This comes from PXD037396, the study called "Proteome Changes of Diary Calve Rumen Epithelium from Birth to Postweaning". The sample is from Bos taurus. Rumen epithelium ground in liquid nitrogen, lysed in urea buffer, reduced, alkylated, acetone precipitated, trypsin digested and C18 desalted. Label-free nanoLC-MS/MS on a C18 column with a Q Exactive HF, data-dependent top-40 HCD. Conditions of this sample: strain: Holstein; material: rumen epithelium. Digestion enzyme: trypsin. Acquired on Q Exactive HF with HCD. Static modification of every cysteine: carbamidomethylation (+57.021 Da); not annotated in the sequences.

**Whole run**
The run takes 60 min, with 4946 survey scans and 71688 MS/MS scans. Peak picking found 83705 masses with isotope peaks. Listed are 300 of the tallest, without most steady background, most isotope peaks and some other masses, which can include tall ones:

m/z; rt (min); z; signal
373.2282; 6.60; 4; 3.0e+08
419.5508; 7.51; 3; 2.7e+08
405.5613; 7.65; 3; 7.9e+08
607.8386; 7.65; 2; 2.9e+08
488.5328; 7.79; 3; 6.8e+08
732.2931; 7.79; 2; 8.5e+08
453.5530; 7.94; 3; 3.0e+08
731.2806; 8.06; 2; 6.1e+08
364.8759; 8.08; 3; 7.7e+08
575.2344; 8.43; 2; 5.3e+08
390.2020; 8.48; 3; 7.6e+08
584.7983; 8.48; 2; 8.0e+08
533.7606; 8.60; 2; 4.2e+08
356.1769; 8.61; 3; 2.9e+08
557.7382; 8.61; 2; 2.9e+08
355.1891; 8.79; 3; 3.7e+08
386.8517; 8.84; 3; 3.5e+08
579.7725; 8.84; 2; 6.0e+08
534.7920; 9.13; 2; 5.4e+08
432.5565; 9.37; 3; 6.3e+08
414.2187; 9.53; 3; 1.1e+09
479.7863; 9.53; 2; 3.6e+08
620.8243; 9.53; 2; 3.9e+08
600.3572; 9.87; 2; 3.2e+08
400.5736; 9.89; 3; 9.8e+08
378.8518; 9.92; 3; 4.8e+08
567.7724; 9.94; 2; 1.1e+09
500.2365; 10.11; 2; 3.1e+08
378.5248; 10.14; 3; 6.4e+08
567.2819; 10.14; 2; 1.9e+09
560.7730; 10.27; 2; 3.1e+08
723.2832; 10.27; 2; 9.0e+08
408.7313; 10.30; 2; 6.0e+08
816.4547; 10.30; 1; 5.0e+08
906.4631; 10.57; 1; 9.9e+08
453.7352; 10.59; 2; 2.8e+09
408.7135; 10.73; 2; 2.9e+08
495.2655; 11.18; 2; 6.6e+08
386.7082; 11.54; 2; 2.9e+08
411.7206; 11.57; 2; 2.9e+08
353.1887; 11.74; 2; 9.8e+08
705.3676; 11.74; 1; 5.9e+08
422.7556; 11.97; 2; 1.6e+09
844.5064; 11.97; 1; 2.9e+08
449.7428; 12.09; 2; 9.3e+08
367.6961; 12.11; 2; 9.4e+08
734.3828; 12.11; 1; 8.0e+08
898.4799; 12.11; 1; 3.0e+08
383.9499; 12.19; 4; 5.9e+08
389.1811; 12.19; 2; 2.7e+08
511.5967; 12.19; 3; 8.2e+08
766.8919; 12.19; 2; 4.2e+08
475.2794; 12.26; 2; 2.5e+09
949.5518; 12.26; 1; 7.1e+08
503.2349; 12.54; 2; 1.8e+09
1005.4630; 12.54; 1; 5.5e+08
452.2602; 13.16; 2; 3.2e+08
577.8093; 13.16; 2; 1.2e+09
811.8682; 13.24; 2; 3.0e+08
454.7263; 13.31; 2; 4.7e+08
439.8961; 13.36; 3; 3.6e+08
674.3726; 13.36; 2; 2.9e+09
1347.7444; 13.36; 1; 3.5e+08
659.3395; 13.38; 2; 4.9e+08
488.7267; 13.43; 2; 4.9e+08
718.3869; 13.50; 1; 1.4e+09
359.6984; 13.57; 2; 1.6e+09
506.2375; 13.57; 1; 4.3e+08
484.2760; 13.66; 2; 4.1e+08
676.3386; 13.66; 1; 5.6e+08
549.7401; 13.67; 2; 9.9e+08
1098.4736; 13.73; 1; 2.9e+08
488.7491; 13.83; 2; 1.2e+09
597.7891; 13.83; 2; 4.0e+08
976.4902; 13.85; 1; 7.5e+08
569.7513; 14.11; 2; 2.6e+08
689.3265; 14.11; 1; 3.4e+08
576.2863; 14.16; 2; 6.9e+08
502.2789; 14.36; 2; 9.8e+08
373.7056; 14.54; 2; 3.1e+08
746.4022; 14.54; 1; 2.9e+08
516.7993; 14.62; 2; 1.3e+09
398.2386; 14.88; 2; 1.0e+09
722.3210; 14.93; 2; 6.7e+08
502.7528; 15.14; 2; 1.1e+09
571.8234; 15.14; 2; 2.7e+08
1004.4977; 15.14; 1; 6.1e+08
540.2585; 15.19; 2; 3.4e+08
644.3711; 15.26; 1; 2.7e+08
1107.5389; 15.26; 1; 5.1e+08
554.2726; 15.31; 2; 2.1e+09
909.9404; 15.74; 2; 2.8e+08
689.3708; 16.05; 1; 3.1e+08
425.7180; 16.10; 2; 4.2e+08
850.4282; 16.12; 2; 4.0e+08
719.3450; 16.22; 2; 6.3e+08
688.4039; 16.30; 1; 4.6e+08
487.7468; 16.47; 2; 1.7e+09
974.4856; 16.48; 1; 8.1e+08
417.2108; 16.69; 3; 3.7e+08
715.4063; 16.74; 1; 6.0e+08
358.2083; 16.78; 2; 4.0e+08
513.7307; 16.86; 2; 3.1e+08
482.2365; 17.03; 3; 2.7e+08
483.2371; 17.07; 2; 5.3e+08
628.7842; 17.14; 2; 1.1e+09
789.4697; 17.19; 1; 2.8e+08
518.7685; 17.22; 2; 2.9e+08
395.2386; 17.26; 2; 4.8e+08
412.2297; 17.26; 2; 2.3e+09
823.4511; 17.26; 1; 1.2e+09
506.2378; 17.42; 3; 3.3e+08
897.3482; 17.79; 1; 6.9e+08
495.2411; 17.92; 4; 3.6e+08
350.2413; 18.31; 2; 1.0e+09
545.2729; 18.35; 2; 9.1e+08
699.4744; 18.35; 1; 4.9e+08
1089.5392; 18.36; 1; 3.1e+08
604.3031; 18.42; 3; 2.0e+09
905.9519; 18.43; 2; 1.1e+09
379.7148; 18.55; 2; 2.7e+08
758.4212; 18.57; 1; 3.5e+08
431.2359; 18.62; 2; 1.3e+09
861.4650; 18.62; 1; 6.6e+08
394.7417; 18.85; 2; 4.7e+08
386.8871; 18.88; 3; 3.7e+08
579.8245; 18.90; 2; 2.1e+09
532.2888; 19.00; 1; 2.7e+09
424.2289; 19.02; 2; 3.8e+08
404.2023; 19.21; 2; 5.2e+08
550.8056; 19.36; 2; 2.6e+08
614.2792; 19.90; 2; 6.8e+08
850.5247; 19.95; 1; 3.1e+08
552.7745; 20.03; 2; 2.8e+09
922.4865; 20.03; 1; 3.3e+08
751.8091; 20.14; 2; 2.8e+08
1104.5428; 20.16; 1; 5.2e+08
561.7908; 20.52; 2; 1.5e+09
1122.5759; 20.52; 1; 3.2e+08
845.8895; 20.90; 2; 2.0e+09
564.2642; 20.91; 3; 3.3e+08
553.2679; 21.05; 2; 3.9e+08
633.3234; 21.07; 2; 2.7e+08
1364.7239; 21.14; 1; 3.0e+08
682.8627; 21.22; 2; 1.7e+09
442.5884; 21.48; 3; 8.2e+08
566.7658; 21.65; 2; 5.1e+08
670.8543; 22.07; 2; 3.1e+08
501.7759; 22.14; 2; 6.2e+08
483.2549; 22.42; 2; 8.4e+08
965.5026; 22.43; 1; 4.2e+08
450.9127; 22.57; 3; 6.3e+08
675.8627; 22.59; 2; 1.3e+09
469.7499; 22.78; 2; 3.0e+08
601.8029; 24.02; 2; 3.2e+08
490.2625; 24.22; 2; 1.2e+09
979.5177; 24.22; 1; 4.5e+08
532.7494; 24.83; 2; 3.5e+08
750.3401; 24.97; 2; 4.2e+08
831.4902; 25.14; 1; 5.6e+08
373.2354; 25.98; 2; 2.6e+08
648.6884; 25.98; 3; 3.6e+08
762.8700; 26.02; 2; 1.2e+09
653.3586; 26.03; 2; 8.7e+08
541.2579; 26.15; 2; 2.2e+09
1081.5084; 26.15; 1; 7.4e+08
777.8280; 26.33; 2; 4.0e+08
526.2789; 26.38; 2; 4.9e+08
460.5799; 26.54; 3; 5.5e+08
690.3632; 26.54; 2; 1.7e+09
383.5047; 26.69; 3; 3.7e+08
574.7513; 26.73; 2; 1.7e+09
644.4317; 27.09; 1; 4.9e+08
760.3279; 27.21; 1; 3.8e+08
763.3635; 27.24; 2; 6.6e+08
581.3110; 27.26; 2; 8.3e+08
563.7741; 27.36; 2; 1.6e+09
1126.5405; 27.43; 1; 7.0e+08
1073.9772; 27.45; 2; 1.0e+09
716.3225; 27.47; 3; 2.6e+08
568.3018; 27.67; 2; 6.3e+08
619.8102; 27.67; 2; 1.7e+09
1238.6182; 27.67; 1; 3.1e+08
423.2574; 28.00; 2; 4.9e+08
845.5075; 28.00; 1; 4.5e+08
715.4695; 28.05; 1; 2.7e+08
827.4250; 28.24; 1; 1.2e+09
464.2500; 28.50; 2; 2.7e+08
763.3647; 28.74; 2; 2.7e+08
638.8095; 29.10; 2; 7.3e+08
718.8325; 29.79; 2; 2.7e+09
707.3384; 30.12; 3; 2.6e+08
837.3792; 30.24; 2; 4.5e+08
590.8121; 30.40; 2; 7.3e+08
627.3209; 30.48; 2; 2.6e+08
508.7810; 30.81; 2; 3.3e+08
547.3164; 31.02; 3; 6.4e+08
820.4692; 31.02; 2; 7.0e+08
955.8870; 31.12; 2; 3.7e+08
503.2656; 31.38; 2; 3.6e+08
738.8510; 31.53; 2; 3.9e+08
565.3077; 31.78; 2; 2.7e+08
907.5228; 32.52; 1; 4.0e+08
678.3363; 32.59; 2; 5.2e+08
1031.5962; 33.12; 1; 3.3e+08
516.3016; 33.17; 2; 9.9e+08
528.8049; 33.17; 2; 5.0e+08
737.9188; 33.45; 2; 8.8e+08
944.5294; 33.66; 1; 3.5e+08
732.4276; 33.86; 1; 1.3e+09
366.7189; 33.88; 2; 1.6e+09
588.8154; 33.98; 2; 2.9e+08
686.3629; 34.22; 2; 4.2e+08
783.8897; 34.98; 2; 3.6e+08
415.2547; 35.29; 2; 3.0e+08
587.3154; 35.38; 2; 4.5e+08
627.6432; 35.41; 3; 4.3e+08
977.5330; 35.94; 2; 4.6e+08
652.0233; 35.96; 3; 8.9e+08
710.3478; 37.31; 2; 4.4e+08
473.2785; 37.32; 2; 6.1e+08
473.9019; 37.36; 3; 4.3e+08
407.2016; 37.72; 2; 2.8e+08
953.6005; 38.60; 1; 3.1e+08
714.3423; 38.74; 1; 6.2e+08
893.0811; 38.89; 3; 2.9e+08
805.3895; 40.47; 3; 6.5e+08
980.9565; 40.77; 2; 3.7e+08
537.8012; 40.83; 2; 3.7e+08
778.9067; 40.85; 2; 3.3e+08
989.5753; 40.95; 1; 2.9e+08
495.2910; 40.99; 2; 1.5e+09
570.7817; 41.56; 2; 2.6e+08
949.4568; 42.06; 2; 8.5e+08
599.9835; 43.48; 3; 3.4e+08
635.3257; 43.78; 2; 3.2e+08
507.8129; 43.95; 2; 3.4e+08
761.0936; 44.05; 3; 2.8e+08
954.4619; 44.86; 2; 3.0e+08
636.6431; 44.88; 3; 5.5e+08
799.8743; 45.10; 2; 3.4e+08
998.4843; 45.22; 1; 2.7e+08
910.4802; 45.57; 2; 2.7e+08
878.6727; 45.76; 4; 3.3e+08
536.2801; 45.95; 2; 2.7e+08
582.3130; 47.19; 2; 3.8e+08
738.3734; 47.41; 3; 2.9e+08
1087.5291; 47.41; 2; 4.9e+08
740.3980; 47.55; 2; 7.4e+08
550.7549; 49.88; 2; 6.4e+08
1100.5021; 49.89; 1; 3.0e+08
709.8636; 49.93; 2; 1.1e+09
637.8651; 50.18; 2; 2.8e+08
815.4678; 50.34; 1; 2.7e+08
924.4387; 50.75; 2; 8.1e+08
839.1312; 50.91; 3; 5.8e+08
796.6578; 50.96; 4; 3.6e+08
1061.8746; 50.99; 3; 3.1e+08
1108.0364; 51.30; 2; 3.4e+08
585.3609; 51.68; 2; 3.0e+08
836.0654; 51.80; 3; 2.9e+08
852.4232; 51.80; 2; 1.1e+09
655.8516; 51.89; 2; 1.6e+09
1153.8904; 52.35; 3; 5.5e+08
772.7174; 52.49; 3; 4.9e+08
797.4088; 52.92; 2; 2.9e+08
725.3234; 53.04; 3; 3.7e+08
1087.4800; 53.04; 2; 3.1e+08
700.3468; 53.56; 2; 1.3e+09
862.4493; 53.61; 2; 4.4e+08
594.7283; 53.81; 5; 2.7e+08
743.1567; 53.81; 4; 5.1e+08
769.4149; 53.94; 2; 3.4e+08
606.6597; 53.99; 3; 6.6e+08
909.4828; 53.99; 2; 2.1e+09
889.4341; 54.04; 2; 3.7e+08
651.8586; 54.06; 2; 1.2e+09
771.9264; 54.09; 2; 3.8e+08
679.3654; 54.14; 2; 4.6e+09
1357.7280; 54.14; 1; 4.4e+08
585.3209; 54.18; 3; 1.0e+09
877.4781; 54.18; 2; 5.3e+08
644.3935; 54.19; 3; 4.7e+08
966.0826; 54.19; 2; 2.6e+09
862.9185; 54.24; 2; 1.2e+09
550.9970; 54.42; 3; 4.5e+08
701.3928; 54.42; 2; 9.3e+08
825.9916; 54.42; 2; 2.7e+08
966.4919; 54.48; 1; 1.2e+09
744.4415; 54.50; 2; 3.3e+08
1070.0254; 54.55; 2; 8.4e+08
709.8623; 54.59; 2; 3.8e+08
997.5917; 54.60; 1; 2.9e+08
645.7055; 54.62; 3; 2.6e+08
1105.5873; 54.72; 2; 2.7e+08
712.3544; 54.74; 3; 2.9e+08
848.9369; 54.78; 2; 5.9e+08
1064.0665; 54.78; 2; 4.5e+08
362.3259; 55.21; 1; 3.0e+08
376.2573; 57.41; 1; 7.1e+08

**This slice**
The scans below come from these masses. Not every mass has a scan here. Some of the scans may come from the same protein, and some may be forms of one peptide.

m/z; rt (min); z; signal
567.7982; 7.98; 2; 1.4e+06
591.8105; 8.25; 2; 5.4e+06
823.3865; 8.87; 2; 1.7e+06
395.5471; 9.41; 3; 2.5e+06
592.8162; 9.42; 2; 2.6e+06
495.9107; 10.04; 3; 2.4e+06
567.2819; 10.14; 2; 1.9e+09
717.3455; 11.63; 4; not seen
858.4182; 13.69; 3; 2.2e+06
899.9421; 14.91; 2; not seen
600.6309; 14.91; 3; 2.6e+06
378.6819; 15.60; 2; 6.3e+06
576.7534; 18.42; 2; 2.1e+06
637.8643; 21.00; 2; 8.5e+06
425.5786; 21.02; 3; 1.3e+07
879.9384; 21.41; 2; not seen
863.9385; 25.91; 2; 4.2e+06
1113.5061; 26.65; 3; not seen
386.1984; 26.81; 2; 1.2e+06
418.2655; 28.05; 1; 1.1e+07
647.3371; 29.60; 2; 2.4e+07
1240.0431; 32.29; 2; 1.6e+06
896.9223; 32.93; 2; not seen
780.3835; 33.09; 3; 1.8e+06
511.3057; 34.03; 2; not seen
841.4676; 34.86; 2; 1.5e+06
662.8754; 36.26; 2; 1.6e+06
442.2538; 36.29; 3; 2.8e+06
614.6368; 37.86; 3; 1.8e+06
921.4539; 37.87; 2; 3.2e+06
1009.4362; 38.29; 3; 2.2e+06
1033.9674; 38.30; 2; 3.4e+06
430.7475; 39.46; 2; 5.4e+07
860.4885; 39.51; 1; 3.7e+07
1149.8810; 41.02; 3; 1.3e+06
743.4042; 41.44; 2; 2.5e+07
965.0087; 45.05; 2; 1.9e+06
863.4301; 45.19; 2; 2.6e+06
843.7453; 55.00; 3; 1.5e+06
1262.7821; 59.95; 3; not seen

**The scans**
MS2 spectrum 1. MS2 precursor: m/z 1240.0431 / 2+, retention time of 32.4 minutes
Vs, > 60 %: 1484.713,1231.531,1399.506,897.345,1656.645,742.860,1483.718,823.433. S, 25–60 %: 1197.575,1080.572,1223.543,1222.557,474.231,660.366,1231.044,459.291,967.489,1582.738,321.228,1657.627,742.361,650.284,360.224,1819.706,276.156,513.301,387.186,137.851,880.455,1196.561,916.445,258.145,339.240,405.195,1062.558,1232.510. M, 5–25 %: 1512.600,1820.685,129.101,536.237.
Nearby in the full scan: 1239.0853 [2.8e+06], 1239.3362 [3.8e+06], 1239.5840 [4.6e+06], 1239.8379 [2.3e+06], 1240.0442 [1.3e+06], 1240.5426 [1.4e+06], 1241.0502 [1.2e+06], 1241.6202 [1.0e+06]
Possible identities: {"KPLSSFYGSIGSNEDSCNMEEK": "firm"}
From: Zinc finger protein 185 with LIM domain (ZNF185, A0A3Q1MPD6)
Interpreted peaks: y2 276.156 | y3 405.195 | y4 536.237 | y5 650.284 | y7 897.345 | y12 1399.506 | y13 1512.600 | y15 1656.645 | y16 1819.706 | b3 339.240 | b5 513.301 | b6 660.366 | b7 823.433 | b8 880.455 | b9 967.489 | b10 1080.572 | b15 1582.738 | y1-H2O 129.101 | y2-H2O 258.145 | y3-H2O 387.186 | b3-H2O 321.228 | b10-H2O 1062.558 | prec-H2O^2+ 1231.044 | prec-NH3^2+ 1231.531

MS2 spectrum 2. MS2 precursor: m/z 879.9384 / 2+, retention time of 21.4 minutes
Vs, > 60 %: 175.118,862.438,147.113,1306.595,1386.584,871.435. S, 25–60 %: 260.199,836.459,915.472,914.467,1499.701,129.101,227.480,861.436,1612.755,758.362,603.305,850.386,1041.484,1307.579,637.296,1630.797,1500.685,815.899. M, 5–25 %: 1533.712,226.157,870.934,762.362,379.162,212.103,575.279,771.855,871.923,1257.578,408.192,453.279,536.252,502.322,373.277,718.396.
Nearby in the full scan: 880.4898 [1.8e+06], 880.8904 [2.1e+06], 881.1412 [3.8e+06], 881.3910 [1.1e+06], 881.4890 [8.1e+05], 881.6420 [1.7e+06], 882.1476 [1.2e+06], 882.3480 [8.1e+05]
Possible identities: {"KPNIGCQQDSEELLK": "firm"}
From: Ubiquitin-like modifier-activating enzyme 6 (UBA6, A4FV03)
Interpreted peaks: y1 147.113 | y2 260.199 | y3 373.277 | y4 502.322 | y6 718.396 | y11 1306.595 | y13 1533.712 | y14 1630.797 | y14^2+ 815.899 | b2 226.157 | b4 453.279 | b9 1041.484 | b11 1257.578 | b12 1386.584 | b13 1499.701 | b14 1612.755 | y1-H2O 129.101 | y13-H2O^2+ 758.362 | prec-H2O^2+ 870.934 | prec-NH3^2+ 871.435 | PN internal 212.103

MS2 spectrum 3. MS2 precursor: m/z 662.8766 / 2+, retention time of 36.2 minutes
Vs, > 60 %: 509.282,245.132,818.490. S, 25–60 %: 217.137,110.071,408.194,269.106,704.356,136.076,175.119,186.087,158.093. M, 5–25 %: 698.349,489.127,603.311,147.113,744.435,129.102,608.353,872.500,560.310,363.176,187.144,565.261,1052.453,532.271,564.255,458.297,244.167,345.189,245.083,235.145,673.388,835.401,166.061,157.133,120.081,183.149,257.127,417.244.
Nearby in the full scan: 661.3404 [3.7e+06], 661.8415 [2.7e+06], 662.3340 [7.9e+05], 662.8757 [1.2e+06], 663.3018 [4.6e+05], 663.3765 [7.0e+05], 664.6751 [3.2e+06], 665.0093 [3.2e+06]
Possible identities: {"MLYVPIVPGHAK": "firm"}
From: Ubiquitin-like modifier-activating enzyme 6 (UBA6, A4FV03)
Interpreted peaks: y1 147.113 | y5 509.282 | y6 608.353 | y8 818.490 | b2 245.132 | b3 408.194 | y1-H2O 129.102 | a2 217.137 | PGHA internal 363.176 | immonium H 110.071 | immonium Y 136.076

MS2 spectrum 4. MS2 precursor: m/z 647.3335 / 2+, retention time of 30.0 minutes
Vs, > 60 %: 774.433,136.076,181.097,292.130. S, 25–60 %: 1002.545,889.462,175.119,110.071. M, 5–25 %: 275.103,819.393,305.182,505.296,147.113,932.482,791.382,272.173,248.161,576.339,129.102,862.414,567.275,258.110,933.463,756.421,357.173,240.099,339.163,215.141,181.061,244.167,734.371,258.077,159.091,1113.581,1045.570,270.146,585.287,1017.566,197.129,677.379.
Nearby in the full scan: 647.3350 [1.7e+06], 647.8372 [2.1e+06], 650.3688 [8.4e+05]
Possible identities: {"YQLDPTASISAK": "firm"}
From: Non-selective voltage-gated ion channel VDAC2 (VDAC2, P68002)
Interpreted peaks: y1 147.113 | y3 305.182 | y5 505.296 | y6 576.339 | y7 677.379 | y8 774.433 | y9 889.462 | y10 1002.545 | b2 292.130 | y1-H2O 129.102 | y8-H2O 756.421 | y11-NH3 1113.581 | b2-NH3 275.103 | PTA internal 270.146 | immonium Y 136.076

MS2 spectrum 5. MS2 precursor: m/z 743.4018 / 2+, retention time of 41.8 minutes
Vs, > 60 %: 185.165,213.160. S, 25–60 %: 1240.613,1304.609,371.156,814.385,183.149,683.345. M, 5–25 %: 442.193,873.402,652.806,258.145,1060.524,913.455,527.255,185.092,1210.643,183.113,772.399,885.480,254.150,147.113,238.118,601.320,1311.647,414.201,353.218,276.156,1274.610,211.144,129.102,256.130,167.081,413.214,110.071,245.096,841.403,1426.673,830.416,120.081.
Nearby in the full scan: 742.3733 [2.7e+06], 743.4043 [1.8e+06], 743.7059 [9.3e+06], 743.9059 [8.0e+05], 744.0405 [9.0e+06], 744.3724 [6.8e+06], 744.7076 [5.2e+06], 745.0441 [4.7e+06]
Possible identities: {"RFPLEEIPLDEK": "good"}
From: 1-acylglycerol-3-phosphate O-acyltransferase 3 (AGPAT3, G5E5P6)
Interpreted peaks: y1 147.113 | y2 276.156 | y5 601.320 | b6 772.399 | b7 885.480 | b10 1210.643 | y1-H2O 129.102 | y2-H2O 258.145 | immonium F 120.081

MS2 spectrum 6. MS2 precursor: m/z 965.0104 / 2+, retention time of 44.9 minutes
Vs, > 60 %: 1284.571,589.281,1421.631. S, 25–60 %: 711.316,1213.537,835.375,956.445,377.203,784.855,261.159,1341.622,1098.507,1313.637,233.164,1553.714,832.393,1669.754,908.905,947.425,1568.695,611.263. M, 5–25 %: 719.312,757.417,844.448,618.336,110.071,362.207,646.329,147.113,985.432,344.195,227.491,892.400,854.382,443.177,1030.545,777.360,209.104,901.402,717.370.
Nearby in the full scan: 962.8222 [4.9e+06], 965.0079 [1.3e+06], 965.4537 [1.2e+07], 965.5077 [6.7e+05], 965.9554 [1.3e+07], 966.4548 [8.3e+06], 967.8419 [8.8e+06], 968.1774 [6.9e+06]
Possible identities: {"SMPAGLTLQSVSPQSLQGK": "tentative"}
From: Pleckstrin homology domain containing A5 (PLEKHA5, A0A3Q1MKS3), if the peptide is right
Interpreted peaks: y1 147.113 | y7 757.417 | y8 844.448 | y10 1030.545

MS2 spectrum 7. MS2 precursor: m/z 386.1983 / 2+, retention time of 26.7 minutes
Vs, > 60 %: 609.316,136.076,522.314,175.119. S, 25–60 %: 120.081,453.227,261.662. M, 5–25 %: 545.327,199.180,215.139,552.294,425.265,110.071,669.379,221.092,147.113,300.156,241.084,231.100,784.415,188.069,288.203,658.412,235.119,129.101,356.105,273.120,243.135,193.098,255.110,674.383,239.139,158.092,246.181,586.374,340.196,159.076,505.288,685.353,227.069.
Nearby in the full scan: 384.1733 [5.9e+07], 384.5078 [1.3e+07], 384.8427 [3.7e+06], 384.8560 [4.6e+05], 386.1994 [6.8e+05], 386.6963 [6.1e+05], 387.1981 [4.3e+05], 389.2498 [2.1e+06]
Possible identities: {"[-17.0265]-QDEGVLK": "good"}
From: Peptidyl-prolyl cis-trans isomerase FKBP4 (FKBP4, Q9TRY0)
Interpreted peaks: y1 147.113 | y5 545.327 | b2 227.069 | b3 356.105 | y1-H2O 129.101

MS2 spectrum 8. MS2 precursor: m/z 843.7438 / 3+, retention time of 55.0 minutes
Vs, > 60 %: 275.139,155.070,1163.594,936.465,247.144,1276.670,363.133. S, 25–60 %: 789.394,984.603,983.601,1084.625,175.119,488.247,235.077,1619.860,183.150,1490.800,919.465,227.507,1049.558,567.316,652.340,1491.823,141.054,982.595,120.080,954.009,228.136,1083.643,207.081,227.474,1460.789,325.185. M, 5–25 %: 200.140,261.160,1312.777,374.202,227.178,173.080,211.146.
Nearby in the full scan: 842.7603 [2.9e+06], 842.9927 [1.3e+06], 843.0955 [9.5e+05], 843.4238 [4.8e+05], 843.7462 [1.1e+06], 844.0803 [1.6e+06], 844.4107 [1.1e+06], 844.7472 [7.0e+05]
Possible identities: {"M[+15.9949]SQMESSIETIINIFHQYSVR": "good"}
From: Protein S100-A9 (S100A9, P28783)
Interpreted peaks: y1 175.119 | y5 652.340 | y6 789.394 | y7 936.465 | y8 1049.558 | y9 1163.594 | y10 1276.670 | y12 1490.800 | y13 1619.860 | y16^2+ 954.009 | b2 235.077 | b3 363.133 | a2 207.081 | IF internal 261.160 | immonium F 120.080

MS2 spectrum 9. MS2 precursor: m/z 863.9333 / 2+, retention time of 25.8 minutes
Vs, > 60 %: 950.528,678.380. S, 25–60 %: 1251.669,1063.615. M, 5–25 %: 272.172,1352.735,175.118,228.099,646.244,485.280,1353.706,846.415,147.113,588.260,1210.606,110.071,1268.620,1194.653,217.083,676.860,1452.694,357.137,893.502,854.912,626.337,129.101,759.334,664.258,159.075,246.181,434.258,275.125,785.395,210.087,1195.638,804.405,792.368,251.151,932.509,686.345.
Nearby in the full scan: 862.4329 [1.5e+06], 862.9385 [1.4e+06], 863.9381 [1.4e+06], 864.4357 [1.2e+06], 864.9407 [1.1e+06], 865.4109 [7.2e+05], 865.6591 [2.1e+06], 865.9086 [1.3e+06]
Possible identities: {"GTSETGMIGSKPFSTVK": "firm"}
From: Pleckstrin homology domain containing A5 (PLEKHA5, A0A3Q1MKS3)
Interpreted peaks: y1 147.113 | y2 246.181 | y4 434.258 | y6 678.380 | y8 893.502 | y9 950.528 | y10 1063.615 | y11 1194.653 | y12 1251.669 | y12^2+ 626.337 | y13 1352.735 | y13^2+ 676.860 | b2 159.075 | b7 664.258 | y1-H2O 129.101 | y9-H2O 932.509 | b3-H2O 228.099 | b4-H2O 357.137 | b7-H2O 646.244 | b8-H2O 759.334 | SE internal 217.083

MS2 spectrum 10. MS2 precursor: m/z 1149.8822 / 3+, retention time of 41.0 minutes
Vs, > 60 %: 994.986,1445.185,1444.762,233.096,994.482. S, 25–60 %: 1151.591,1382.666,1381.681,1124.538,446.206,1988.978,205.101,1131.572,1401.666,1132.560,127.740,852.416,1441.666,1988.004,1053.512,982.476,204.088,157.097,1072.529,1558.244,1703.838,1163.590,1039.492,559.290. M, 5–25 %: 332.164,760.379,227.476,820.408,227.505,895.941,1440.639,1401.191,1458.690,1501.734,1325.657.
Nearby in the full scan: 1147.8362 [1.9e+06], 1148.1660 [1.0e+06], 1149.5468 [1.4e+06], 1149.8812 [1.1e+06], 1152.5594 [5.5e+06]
Possible identities: {"TMVNISDQTMHSIPTSPSHGSIAAYQGFSPQR as its M+2 isotope": "good"}
From: Pleckstrin homology domain containing A5 (PLEKHA5, A0A3Q1MKS3)
Interpreted peaks: y8 982.476 | y9 1053.512 | y10 1124.538 | y13 1381.681 | y19^2+ 994.482 | b2 233.096 | b3 332.164 | b4 446.206 | b5 559.290 | b13 1458.690 | y14-NH3 1501.734 | a2 205.101 | y19^2+ iso1 994.986

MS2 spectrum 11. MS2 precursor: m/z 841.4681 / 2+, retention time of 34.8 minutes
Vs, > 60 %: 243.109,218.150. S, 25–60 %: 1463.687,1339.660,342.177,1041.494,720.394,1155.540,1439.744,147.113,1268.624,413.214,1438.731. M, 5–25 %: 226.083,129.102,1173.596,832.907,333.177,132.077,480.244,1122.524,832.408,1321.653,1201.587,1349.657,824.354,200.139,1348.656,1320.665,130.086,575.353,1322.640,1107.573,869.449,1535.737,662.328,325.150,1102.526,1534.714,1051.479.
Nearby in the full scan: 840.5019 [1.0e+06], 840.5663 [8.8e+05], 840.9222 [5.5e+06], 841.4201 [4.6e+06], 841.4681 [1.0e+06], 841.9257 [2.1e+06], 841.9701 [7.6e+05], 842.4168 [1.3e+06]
Possible identities: {"KNPGPAQETLAPFIAK": "good"}
From: a variant or close relative of Zinc finger protein 185 with LIM domain (ZNF185, A0A3Q1MPD6)
Interpreted peaks: y1 147.113 | y2 218.150 | y5 575.353 | y14^2+ 720.394 | b11 1107.573 | y1-H2O 129.102 | y1-NH3 130.086 | y2-H2O 200.139

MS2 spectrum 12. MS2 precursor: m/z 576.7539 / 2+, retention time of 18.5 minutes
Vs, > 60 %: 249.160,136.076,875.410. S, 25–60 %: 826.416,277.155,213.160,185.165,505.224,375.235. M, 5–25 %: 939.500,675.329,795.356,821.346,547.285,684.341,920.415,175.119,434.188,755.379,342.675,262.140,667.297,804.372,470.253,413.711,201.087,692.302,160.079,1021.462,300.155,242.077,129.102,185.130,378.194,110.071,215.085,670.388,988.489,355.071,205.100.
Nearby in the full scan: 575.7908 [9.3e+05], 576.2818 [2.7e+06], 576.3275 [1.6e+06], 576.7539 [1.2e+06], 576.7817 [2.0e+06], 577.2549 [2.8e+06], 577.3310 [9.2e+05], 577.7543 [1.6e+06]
Possible identities: {"MTVEEQMER": "good"}
From: Pleckstrin homology domain containing A5 (PLEKHA5, A0A3Q1MKS3)
Interpreted peaks: y1 175.119 | y5 692.302 | y6 821.346 | y7 920.415 | y8 1021.462 | b2-H2O 215.085 | a2 205.100

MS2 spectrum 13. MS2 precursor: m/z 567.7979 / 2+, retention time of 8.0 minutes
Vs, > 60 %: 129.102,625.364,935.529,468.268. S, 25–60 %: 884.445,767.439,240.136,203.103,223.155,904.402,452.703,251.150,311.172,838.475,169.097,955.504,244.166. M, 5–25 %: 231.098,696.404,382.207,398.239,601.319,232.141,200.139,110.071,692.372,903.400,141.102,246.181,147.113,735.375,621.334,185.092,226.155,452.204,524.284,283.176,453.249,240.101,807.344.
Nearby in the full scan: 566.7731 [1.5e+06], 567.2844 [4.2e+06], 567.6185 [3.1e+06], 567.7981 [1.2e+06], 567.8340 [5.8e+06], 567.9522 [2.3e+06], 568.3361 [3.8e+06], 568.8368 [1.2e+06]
Possible identities: {"HLPSSSQPGPK": "good"}
From: non-specific serine/threonine protein kinase (MAST4, A0ABI0P3P6)
Interpreted peaks: y1 147.113 | y2 244.166 | y4 398.239 | y9 884.445 | b2 251.150 | y1-H2O 129.102 | y2-H2O 226.155 | y3-H2O 283.176 | a2 223.155 | immonium H 110.071
Looks chimeric with: AKPAAAPAAAAPK/2 at m/z 567.83, with b2 200.139 | y7 625.364 | y8 696.404 | y9 767.439 | y10 838.475 | y11 935.529

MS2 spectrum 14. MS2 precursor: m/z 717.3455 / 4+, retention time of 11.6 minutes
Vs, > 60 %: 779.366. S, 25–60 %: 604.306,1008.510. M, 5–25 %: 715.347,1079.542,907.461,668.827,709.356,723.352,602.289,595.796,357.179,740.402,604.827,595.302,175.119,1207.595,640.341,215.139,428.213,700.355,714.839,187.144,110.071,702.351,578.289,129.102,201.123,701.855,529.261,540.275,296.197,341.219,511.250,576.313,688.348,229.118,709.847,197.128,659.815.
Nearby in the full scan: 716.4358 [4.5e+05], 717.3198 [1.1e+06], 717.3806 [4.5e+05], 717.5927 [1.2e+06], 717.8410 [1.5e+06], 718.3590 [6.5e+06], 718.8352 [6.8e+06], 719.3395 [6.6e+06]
Possible identities: {"LTVASHEEMHNTAPPGQGHR[+0.9840]HGPGYGK": "tentative", "LTVASHEEMHNTAPPGQGHRHGPGYGK as its M+1 isotope": "speculative"}
From: Protein S100-A9 (S100A9, P28783), if the peptide is right
Interpreted peaks (best match): y6 578.289 | y7 715.347 | y14^2+ 723.352 | b2 215.139 | y1-H2O 129.102 | y8-NH3^2+ 428.213 | y14-NH3^2+ 714.839 | b2-H2O 197.128 | b3-H2O 296.197 | a2 187.144 | immonium H 110.071

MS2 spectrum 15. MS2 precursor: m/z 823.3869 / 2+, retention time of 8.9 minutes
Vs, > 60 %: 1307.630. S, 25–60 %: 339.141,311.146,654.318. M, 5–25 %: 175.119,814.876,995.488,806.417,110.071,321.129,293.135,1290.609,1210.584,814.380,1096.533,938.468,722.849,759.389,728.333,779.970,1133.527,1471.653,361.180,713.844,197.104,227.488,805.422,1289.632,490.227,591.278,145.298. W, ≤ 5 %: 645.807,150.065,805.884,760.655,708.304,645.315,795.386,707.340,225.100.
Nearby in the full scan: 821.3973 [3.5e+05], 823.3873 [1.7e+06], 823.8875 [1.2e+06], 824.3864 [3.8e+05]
Possible identities: {"GGSHPNTGPLHTEADR": "firm"}
From: Pleckstrin homology domain containing A5 (PLEKHA5, A0A3Q1MKS3)
Interpreted peaks: y1 175.119 | y3 361.180 | y4 490.227 | y5 591.278 | y6 728.333 | y8 938.468 | y9 995.488 | y10 1096.533 | y11 1210.584 | y12 1307.630 | y12^2+ 654.318 | y13^2+ 722.849 | b4 339.141 | b8 708.304 | b15 1471.653 | y12-H2O 1289.632 | y12-NH3 1290.609 | y12-H2O^2+ 645.315 | y12-NH3^2+ 645.807 | y13-H2O^2+ 713.844 | b4-H2O 321.129 | a4 311.146 | prec-H2O^2+ 814.380 | prec-NH3^2+ 814.876 | SH-CO internal 197.104 | SH internal 225.100 | immonium H 110.071

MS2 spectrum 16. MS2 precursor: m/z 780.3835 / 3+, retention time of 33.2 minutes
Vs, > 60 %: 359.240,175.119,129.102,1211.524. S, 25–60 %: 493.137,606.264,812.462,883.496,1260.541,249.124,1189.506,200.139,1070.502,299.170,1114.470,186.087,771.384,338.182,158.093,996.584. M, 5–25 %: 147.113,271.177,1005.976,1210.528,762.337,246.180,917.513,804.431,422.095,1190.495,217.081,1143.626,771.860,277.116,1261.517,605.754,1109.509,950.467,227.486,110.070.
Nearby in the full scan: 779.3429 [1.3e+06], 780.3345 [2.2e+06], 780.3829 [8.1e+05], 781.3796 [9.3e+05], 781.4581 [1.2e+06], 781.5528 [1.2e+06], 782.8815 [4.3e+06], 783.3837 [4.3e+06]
Possible identities: {"AKESWEMSSEEKLEQSTIVK": "good"}
From: Peptidyl-prolyl cis-trans isomerase FKBP4 (FKBP4, Q9TRY0)
Interpreted peaks: y1 147.113 | y2 246.180 | y7 804.431 | y8 917.513 | y17^2+ 1005.976 | y18^2+ 1070.502 | b2 200.139 | y1-H2O 129.102

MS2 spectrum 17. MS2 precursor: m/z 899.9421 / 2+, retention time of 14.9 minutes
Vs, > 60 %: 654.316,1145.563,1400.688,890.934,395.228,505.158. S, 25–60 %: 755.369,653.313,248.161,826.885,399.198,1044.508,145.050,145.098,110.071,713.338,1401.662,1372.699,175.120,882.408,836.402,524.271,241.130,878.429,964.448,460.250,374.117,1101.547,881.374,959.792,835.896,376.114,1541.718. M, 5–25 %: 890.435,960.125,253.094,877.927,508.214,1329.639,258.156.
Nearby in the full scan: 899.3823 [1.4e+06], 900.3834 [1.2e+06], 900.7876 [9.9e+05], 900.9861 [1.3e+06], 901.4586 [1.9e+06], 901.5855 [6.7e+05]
Possible identities: {"TRPESICSITPSAHDK": "good"}
From: Pleckstrin homology domain containing A5 (PLEKHA5, A0A3Q1MKS3)
Interpreted peaks: y3 399.198 | y6 654.316 | y7 755.369 | y14 1541.718 | b2 258.156 | b9 1044.508 | b10 1145.563 | b12 1329.639 | b13 1400.688 | b15^2+ 826.885 | b2-NH3 241.130 | prec-H2O^2+ 890.934 | HD internal 253.094 | PSAHD internal 508.214 | immonium H 110.071

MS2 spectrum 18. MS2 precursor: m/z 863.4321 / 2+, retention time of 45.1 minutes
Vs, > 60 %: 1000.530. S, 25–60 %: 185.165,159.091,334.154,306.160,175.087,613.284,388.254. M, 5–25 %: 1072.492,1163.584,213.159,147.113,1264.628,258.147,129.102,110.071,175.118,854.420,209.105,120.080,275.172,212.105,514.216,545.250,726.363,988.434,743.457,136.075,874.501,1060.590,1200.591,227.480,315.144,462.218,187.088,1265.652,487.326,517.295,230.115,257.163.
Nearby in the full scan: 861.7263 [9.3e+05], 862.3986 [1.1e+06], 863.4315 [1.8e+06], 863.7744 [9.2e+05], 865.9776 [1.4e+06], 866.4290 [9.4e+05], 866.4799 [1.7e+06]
Possible identities: {"FWQTYPSAEEVLQK": "firm"}
From: Ubiquitin-like modifier-activating enzyme 6 (UBA6, A4FV03)
Interpreted peaks: y1 147.113 | y2 275.172 | y3 388.254 | y4 487.326 | y9 1000.530 | y10 1163.584 | y11 1264.628 | b2 334.154 | b3 462.218 | y1-H2O 129.102 | y2-H2O 257.163 | y2-NH3 258.147 | b4-H2O 545.250 | a2 306.160 | prec-H2O^2+ 854.420 | VL-CO internal 185.165 | QT-H2O internal 212.105 | VL internal 213.159 | QT internal 230.115 | WQ internal 315.144 | PSAEE internal 514.216 | PSAEEV internal 613.284 | immonium F 120.080 | immonium Y 136.075 | immonium W 159.091

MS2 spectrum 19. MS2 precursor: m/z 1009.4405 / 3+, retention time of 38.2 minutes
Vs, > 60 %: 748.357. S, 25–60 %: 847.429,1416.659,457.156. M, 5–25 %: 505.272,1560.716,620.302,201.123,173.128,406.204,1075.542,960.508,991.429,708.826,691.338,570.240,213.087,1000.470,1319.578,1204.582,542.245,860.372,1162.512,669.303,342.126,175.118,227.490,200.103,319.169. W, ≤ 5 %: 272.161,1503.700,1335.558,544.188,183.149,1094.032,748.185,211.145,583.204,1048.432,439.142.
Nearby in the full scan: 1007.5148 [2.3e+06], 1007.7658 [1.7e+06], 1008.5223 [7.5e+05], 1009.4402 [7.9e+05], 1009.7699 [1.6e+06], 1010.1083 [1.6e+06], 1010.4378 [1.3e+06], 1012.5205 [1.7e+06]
Possible identities: {"SIAQSSDGNMGSEAMGSPDEDLVGADVSSGR": "firm"}
From: Zinc finger protein 185 with LIM domain (ZNF185, A0A3Q1MPD6)
Interpreted peaks: y1 175.118 | y3 319.169 | y4 406.204 | y5 505.272 | y6 620.302 | y7 691.338 | y8 748.357 | y9 847.429 | y10 960.508 | y11 1075.542 | y12 1204.582 | y14 1416.659 | y14^2+ 708.826 | y15 1503.700 | y16 1560.716 | b2 201.123 | b3 272.161 | b9 860.372 | b10 991.429 | b11 1048.432 | b14 1335.558 | a2 173.128 | AQ internal 200.103 | PD internal 213.087 | PDED internal 457.156 | PDEDL internal 570.240

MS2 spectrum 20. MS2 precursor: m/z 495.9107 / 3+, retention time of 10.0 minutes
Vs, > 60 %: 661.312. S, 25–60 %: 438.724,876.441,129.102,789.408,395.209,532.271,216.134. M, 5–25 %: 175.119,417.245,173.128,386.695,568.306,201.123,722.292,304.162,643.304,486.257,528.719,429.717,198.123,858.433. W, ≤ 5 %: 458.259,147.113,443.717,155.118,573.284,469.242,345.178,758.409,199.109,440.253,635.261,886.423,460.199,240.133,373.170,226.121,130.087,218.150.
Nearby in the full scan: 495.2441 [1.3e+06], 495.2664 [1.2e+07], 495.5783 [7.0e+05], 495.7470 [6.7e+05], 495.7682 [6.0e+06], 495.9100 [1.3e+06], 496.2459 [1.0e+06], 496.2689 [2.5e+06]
Possible identities: {"KPDQVPVSSEDER": "good"}
From: Ubiquitin-like modifier-activating enzyme 6 (UBA6, A4FV03)
Interpreted peaks: y1 175.119 | y2 304.162 | y5 635.261 | y6 722.292 | y10^2+ 573.284 | b4 469.242 | b5 568.306 | b4-H2O^2+ 226.121

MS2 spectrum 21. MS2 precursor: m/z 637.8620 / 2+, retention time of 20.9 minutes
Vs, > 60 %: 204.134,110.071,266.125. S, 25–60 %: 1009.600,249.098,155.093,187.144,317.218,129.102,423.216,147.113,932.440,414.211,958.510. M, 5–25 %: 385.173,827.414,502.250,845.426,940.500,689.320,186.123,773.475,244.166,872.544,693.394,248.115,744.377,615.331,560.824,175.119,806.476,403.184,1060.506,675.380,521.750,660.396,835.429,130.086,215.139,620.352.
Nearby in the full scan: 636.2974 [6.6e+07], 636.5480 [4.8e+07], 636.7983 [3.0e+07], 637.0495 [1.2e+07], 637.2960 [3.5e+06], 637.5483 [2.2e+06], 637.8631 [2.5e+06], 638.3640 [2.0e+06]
Possible identities: {"HQHVIETLIGK": "firm"}
From: T-complex protein 1 subunit epsilon (CCT5, F1MWD3)
Interpreted peaks: y1 147.113 | y2 204.134 | y3 317.218 | y6 660.396 | y7 773.475 | y8 872.544 | y9 1009.600 | b2 266.125 | b3 403.184 | b4 502.250 | b5 615.331 | b6 744.377 | b7 845.426 | b7^2+ 423.216 | b8 958.510 | y1-H2O 129.102 | y1-NH3 130.086 | y2-H2O 186.123 | y10-NH3^2+ 560.824 | b2-H2O 248.115 | b2-NH3 249.098 | b3-H2O 385.173 | b7-H2O 827.414 | b7-H2O^2+ 414.211 | b8-H2O 940.500 | TL-CO internal 187.144 | TL internal 215.139 | immonium H 110.071

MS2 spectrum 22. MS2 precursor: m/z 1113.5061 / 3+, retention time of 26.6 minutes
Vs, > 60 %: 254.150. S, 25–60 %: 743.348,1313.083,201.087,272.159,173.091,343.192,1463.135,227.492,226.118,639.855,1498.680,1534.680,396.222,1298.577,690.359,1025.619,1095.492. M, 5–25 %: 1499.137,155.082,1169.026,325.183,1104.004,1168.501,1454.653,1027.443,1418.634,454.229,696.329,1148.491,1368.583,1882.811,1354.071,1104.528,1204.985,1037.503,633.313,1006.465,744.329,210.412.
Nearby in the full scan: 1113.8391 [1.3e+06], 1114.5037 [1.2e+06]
Possible identities: {"ATVAAGDQPADAEMRDEPKN[+0.9840]DVAGGQPQVEAEA": "speculative"}
From: Peptidyl-prolyl cis-trans isomerase FKBP4 (FKBP4, Q9TRY0), if the peptide is right
Interpreted peaks: y7 743.348 | y25^2+ 1313.083 | y28^2+ 1463.135 | b2 173.091 | b3 272.159 | b4 343.192 | b26^2+ 1298.577 | y2-H2O 201.087 | y14-NH3 1368.583 | b2-H2O 155.082 | b3-H2O 254.150 | b4-H2O 325.183 | b5-H2O 396.222 | b8-H2O 696.329 | b23-NH3^2+ 1169.026 | QP internal 226.118 | PQVE internal 454.229

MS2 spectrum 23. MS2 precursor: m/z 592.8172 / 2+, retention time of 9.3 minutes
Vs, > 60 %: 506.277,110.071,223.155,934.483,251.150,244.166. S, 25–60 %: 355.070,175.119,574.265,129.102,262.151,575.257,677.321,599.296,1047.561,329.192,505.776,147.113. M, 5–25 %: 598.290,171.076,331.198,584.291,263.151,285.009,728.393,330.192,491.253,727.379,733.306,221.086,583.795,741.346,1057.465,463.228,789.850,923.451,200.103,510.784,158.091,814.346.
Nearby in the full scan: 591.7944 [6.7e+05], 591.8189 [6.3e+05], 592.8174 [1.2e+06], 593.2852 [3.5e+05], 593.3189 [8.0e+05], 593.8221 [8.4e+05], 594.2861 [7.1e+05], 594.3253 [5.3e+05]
Possible identities: {"HLTSSSQLSPK": "firm"}
From: non-specific serine/threonine protein kinase (MAST4, A0ABI0P3P6)
Interpreted peaks: y1 147.113 | y2 244.166 | y3 331.198 | y6^2+ 330.192 | y9 934.483 | y10 1047.561 | b2 251.150 | b7 741.346 | y1-H2O 129.102 | y7-H2O 728.393 | b9-H2O 923.451 | a2 223.155 | immonium H 110.071

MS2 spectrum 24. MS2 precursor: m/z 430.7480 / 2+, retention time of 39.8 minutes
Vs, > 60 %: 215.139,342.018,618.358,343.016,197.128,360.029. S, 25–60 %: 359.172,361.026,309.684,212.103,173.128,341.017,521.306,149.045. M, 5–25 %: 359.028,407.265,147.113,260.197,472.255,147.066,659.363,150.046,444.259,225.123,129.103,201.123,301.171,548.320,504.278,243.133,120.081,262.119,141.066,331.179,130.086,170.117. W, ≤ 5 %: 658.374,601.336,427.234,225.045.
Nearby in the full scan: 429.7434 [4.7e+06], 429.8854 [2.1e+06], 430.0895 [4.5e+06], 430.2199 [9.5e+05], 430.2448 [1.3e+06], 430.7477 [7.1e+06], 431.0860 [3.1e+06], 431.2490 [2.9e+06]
Possible identities: {"ELPNFLK": "firm"}
From: Protein S100-A9 (S100A9, P28783)
Interpreted peaks: y1 147.113 | y2 260.197 | y3 407.265 | y4 521.306 | y5 618.358 | y5^2+ 309.684 | b2 243.133 | y1-H2O 129.103 | y1-NH3 130.086 | y4-NH3 504.278 | y5-NH3 601.336 | y5-NH3^2+ 301.171 | b2-H2O 225.123 | a2 215.139 | PNF internal 359.172 | LPNF internal 472.255 | immonium F 120.081

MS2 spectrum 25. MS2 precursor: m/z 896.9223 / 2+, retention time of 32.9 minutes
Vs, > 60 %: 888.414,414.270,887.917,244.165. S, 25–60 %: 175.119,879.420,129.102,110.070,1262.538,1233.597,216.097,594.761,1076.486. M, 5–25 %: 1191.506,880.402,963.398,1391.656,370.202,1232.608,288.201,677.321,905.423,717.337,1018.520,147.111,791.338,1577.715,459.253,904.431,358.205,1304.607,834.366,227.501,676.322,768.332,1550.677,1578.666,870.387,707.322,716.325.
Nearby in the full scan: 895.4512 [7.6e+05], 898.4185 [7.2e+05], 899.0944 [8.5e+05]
Possible identities: {"KSN[+0.9840]SLADLEDMETNPK": "good", "KSNSLADLEDMETNPK as its M+1 isotope": "speculative"}
From: Zinc finger protein 185 with LIM domain (ZNF185, A0A3Q1MPD6)
Interpreted peaks (best match): y1 147.111 | y2 244.165 | y3 358.205 | y4 459.253 | y7 834.366 | y8 963.398 | y9 1076.486 | y10 1191.506 | y11 1262.538 | y14 1577.715 | b7 717.337 | y1-H2O 129.102 | b11-NH3^2+ 594.761 | prec-H2O^2+ 887.917 | prec-NH3^2+ 888.414 | TN internal 216.097

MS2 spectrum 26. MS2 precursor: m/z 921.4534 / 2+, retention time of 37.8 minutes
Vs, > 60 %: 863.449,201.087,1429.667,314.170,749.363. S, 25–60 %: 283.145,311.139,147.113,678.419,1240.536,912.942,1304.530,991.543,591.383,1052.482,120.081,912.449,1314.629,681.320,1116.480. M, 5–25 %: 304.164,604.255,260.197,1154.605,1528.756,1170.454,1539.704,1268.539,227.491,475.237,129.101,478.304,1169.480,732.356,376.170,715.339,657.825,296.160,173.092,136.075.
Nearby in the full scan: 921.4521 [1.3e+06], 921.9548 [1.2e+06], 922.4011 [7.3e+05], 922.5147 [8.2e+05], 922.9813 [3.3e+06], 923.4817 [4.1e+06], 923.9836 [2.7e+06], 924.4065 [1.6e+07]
Possible identities: {"EALVDCYKPTEEFIK": "firm"}
From: Protein phosphatase 1 regulatory subunit 14 (PPP1R14C, Q0VCI8)
Interpreted peaks: y1 147.113 | y2 260.197 | y7 863.449 | y8 991.543 | y9 1154.605 | y10 1314.629 | y10^2+ 657.825 | y11 1429.667 | y11^2+ 715.339 | b2 201.087 | b3 314.170 | y1-H2O 129.101 | y6-NH3 749.363 | b3-H2O 296.160 | a2 173.092 | prec-H2O^2+ 912.449 | prec-NH3^2+ 912.942 | immonium F 120.081 | immonium Y 136.075

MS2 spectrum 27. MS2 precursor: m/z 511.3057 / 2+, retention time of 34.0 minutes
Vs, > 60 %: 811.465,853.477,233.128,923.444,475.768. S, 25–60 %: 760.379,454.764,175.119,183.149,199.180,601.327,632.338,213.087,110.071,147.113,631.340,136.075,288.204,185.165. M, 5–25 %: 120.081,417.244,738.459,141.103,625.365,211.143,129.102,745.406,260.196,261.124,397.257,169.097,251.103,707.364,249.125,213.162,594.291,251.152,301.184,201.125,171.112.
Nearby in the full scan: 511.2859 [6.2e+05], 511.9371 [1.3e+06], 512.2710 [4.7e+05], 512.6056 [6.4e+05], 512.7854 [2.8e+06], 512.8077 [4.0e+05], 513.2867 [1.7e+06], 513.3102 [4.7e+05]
Possible identities: {"LPPLPTVER": "firm"}
From: Double-stranded RNA-binding protein Staufen homolog 1 (STAU1, A0AAA9S8L6)
Interpreted peaks: y1 175.119 | y5 601.327 | y7 811.465 | y8^2+ 454.764 | b2 211.143 | a2 183.149

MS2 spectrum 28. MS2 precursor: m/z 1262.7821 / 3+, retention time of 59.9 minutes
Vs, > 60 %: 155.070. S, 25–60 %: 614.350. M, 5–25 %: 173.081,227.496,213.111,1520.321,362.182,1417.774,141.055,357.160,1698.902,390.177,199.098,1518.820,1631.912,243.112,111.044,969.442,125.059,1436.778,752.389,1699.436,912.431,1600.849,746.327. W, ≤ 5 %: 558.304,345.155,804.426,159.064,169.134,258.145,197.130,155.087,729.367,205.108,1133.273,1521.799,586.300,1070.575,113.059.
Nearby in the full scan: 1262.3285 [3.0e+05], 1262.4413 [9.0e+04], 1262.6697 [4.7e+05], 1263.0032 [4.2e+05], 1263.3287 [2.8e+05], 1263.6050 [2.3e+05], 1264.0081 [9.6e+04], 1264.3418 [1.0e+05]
Possible identities: unidentified

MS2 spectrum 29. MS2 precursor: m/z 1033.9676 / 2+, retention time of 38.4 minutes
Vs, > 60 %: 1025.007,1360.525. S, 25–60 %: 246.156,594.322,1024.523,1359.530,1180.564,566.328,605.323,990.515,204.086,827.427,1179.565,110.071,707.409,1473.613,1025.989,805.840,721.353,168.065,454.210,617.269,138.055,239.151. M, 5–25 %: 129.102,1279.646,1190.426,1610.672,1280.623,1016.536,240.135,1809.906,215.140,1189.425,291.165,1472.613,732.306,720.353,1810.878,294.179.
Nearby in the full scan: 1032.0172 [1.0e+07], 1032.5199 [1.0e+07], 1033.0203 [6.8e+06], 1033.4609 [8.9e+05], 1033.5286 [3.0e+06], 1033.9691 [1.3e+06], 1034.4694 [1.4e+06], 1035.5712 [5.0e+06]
Possible identities: {"ITLEHLGICCHDYCFK as its M+1 isotope": "firm"}
From: Zinc finger protein 185 with LIM domain (ZNF185, A0A3Q1MPD6)
Interpreted peaks: y2 294.179 | y3 454.210 | y4 617.269 | y5 732.306 | y8 1189.425 | y10 1359.530 | y11 1472.613 | b2 215.140 | b5 594.322 | b6 707.409 | y1-H2O 129.102 | b10-H2O 1179.565 | a5 566.328 | immonium H 110.071 | b10-H2O iso1 1180.564 | y8 iso1 1190.426 | y10 iso1 1360.525 | y11 iso1 1473.613

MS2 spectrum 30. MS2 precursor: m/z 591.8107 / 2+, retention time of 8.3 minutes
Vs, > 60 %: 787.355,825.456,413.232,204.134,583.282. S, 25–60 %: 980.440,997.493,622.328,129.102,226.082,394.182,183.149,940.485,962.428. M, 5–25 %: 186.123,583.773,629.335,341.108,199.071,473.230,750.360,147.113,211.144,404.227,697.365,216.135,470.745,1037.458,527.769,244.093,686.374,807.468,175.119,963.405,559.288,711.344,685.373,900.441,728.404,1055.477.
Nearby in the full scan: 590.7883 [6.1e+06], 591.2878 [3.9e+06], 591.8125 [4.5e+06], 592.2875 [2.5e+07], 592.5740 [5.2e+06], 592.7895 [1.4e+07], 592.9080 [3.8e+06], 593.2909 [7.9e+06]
Possible identities: {"GKPLPAGEEER": "good"}
From: Zinc finger protein 185 with LIM domain (ZNF185, A0A3Q1MPD6)
Interpreted peaks: y1 175.119 | y7 787.355 | y7^2+ 394.182 | y8 900.441 | y9 997.493 | b2 186.123

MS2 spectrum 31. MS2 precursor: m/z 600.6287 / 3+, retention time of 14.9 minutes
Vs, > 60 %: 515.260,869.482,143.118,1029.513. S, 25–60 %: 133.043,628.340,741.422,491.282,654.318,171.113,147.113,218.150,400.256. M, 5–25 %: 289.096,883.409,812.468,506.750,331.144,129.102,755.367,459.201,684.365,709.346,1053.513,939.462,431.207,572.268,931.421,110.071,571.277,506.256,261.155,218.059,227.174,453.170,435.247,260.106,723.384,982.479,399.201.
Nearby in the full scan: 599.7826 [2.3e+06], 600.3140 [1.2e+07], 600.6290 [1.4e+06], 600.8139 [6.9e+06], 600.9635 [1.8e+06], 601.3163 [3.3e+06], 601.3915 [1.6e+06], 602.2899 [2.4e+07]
Possible identities: {"TRPESICSITPSAHDK as its M+1 isotope": "good"}
From: Pleckstrin homology domain containing A5 (PLEKHA5, A0A3Q1MKS3)
Interpreted peaks: y1 147.113 | y3 399.201 | y6 654.318 | y7 755.367 | b5 571.277 | b6 684.365 | b8 931.421 | y1-H2O 129.102 | immonium H 110.071 | immonium C(cam) 133.043

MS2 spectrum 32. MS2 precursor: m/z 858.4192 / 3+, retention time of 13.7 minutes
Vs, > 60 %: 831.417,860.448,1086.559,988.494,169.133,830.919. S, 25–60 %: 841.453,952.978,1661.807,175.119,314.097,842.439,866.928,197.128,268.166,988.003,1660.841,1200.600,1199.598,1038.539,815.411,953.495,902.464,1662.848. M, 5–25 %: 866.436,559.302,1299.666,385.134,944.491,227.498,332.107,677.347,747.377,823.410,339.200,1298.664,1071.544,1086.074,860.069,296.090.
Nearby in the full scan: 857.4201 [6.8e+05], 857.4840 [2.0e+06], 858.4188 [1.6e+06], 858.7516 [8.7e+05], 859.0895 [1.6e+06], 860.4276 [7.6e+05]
Possible identities: {"EDSAPVATAAPAGHVQQQQQQQQR": "good"}
From: Protein phosphatase 1 regulatory subunit 14 (PPP1R14C, Q0VCI8)
Interpreted peaks: y1 175.119 | y4 559.302 | y6 815.411 | y8 1071.544 | y9 1199.598 | y10 1298.664 | y14 1660.841 | y14^2+ 830.919 | y15^2+ 866.436 | y18^2+ 988.003 | y20^2+ 1086.074 | b3 332.107 | b3-H2O 314.097 | b4-H2O 385.134 | APV internal 268.166 | y14^2+ iso1 831.417 | y9 iso1 1200.600 | y10 iso1 1299.666

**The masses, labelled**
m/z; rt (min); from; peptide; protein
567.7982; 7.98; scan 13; HLPSSSQPGPK; MAST4
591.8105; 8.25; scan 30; GKPLPAGEEER; ZNF185
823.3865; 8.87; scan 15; GGSHPNTGPLHTEADR; PLEKHA5
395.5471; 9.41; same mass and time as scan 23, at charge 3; HLTSSSQLSPK; MAST4
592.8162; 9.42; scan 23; HLTSSSQLSPK; MAST4
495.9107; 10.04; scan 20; KPDQVPVSSEDER; UBA6
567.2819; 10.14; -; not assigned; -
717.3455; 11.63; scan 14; LTVASHEEMHNTAPPGQGHR[+0.9840]HGPGYGK (only a guess); S100A9, if the peptide is right
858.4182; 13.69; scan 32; EDSAPVATAAPAGHVQQQQQQQQR; PPP1R14C
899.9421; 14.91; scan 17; TRPESICSITPSAHDK; PLEKHA5
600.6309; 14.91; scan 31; TRPESICSITPSAHDK as its M+1 isotope; PLEKHA5
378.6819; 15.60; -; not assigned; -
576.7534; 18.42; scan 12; MTVEEQMER; PLEKHA5
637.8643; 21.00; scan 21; HQHVIETLIGK; CCT5
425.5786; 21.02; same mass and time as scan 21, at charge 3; HQHVIETLIGK; CCT5
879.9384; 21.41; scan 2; KPNIGCQQDSEELLK; UBA6
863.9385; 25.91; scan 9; GTSETGMIGSKPFSTVK; PLEKHA5
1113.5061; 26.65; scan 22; ATVAAGDQPADAEMRDEPKN[+0.9840]DVAGGQPQVEAEA (only a guess); FKBP4, if the peptide is right
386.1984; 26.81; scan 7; [-17.0265]-QDEGVLK; FKBP4
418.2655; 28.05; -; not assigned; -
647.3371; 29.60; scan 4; YQLDPTASISAK; VDAC2
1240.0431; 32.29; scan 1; KPLSSFYGSIGSNEDSCNMEEK; ZNF185
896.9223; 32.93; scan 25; KSN[+0.9840]SLADLEDMETNPK; ZNF185
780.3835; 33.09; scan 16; AKESWEMSSEEKLEQSTIVK; FKBP4
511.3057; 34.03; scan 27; LPPLPTVER; STAU1
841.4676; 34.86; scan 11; KNPGPAQETLAPFIAK; a variant or close relative of ZNF185
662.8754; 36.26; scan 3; MLYVPIVPGHAK; UBA6
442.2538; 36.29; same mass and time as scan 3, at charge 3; MLYVPIVPGHAK; UBA6
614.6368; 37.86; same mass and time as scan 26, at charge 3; EALVDCYKPTEEFIK; PPP1R14C
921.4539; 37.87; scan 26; EALVDCYKPTEEFIK; PPP1R14C
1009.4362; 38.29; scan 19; SIAQSSDGNMGSEAMGSPDEDLVGADVSSGR; ZNF185
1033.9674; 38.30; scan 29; ITLEHLGICCHDYCFK as its M+1 isotope; ZNF185
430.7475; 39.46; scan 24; ELPNFLK; S100A9
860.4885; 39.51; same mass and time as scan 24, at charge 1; ELPNFLK; S100A9
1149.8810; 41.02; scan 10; TMVNISDQTMHSIPTSPSHGSIAAYQGFSPQR as its M+2 isotope; PLEKHA5
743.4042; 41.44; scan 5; RFPLEEIPLDEK; AGPAT3
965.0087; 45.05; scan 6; SMPAGLTLQSVSPQSLQGK (uncertain); PLEKHA5, if the peptide is right
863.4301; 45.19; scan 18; FWQTYPSAEEVLQK; UBA6
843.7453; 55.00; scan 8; M[+15.9949]SQMESSIETIINIFHQYSVR; S100A9
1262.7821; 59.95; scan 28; not assigned; -

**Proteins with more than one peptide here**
- Scans 1, 11, 19, 25, 29 and 30: 6 peptides of Zinc finger protein 185 with LIM domain (ZNF185, A0A3Q1MPD6) or of its close relatives.
- Scans 2, 3, 18 and 20: 4 peptides of Ubiquitin-like modifier-activating enzyme 6 (UBA6, A4FV03). These scans cover residues 342-356, 659-672, 810-822 and 992-1003 of its 1057 residues.
- Scans 7 and 16: 2 peptides of Peptidyl-prolyl cis-trans isomerase FKBP4 (FKBP4, Q9TRY0). These scans cover residues 29-35 and 255-274 of its 459 residues. Scan 22 may belong here too.
- Scans 8 and 24: 2 peptides of Protein S100-A9 (S100A9, P28783). These scans cover residues 5-25 and 44-50 of its 156 residues. Scan 14 may belong here too.
- Scans 9, 10, 12, 15, 17 and 31: 5 peptides of Pleckstrin homology domain containing A5 (PLEKHA5, A0A3Q1MKS3). These scans cover residues 280-295, 359-374, 421-452, 700-716 and 819-827 of its 1037 residues. Scan 6 may belong here too.
- Scans 13 and 23: 2 peptides of non-specific serine/threonine protein kinase (MAST4, A0ABI0P3P6). These scans cover residues 2088-2098 and 2308-2318 of its 3276 residues.
- Scans 26 and 32: 2 peptides of Protein phosphatase 1 regulatory subunit 14 (PPP1R14C, Q0VCI8). These scans cover residues 45-68 and 134-148 of its 168 residues.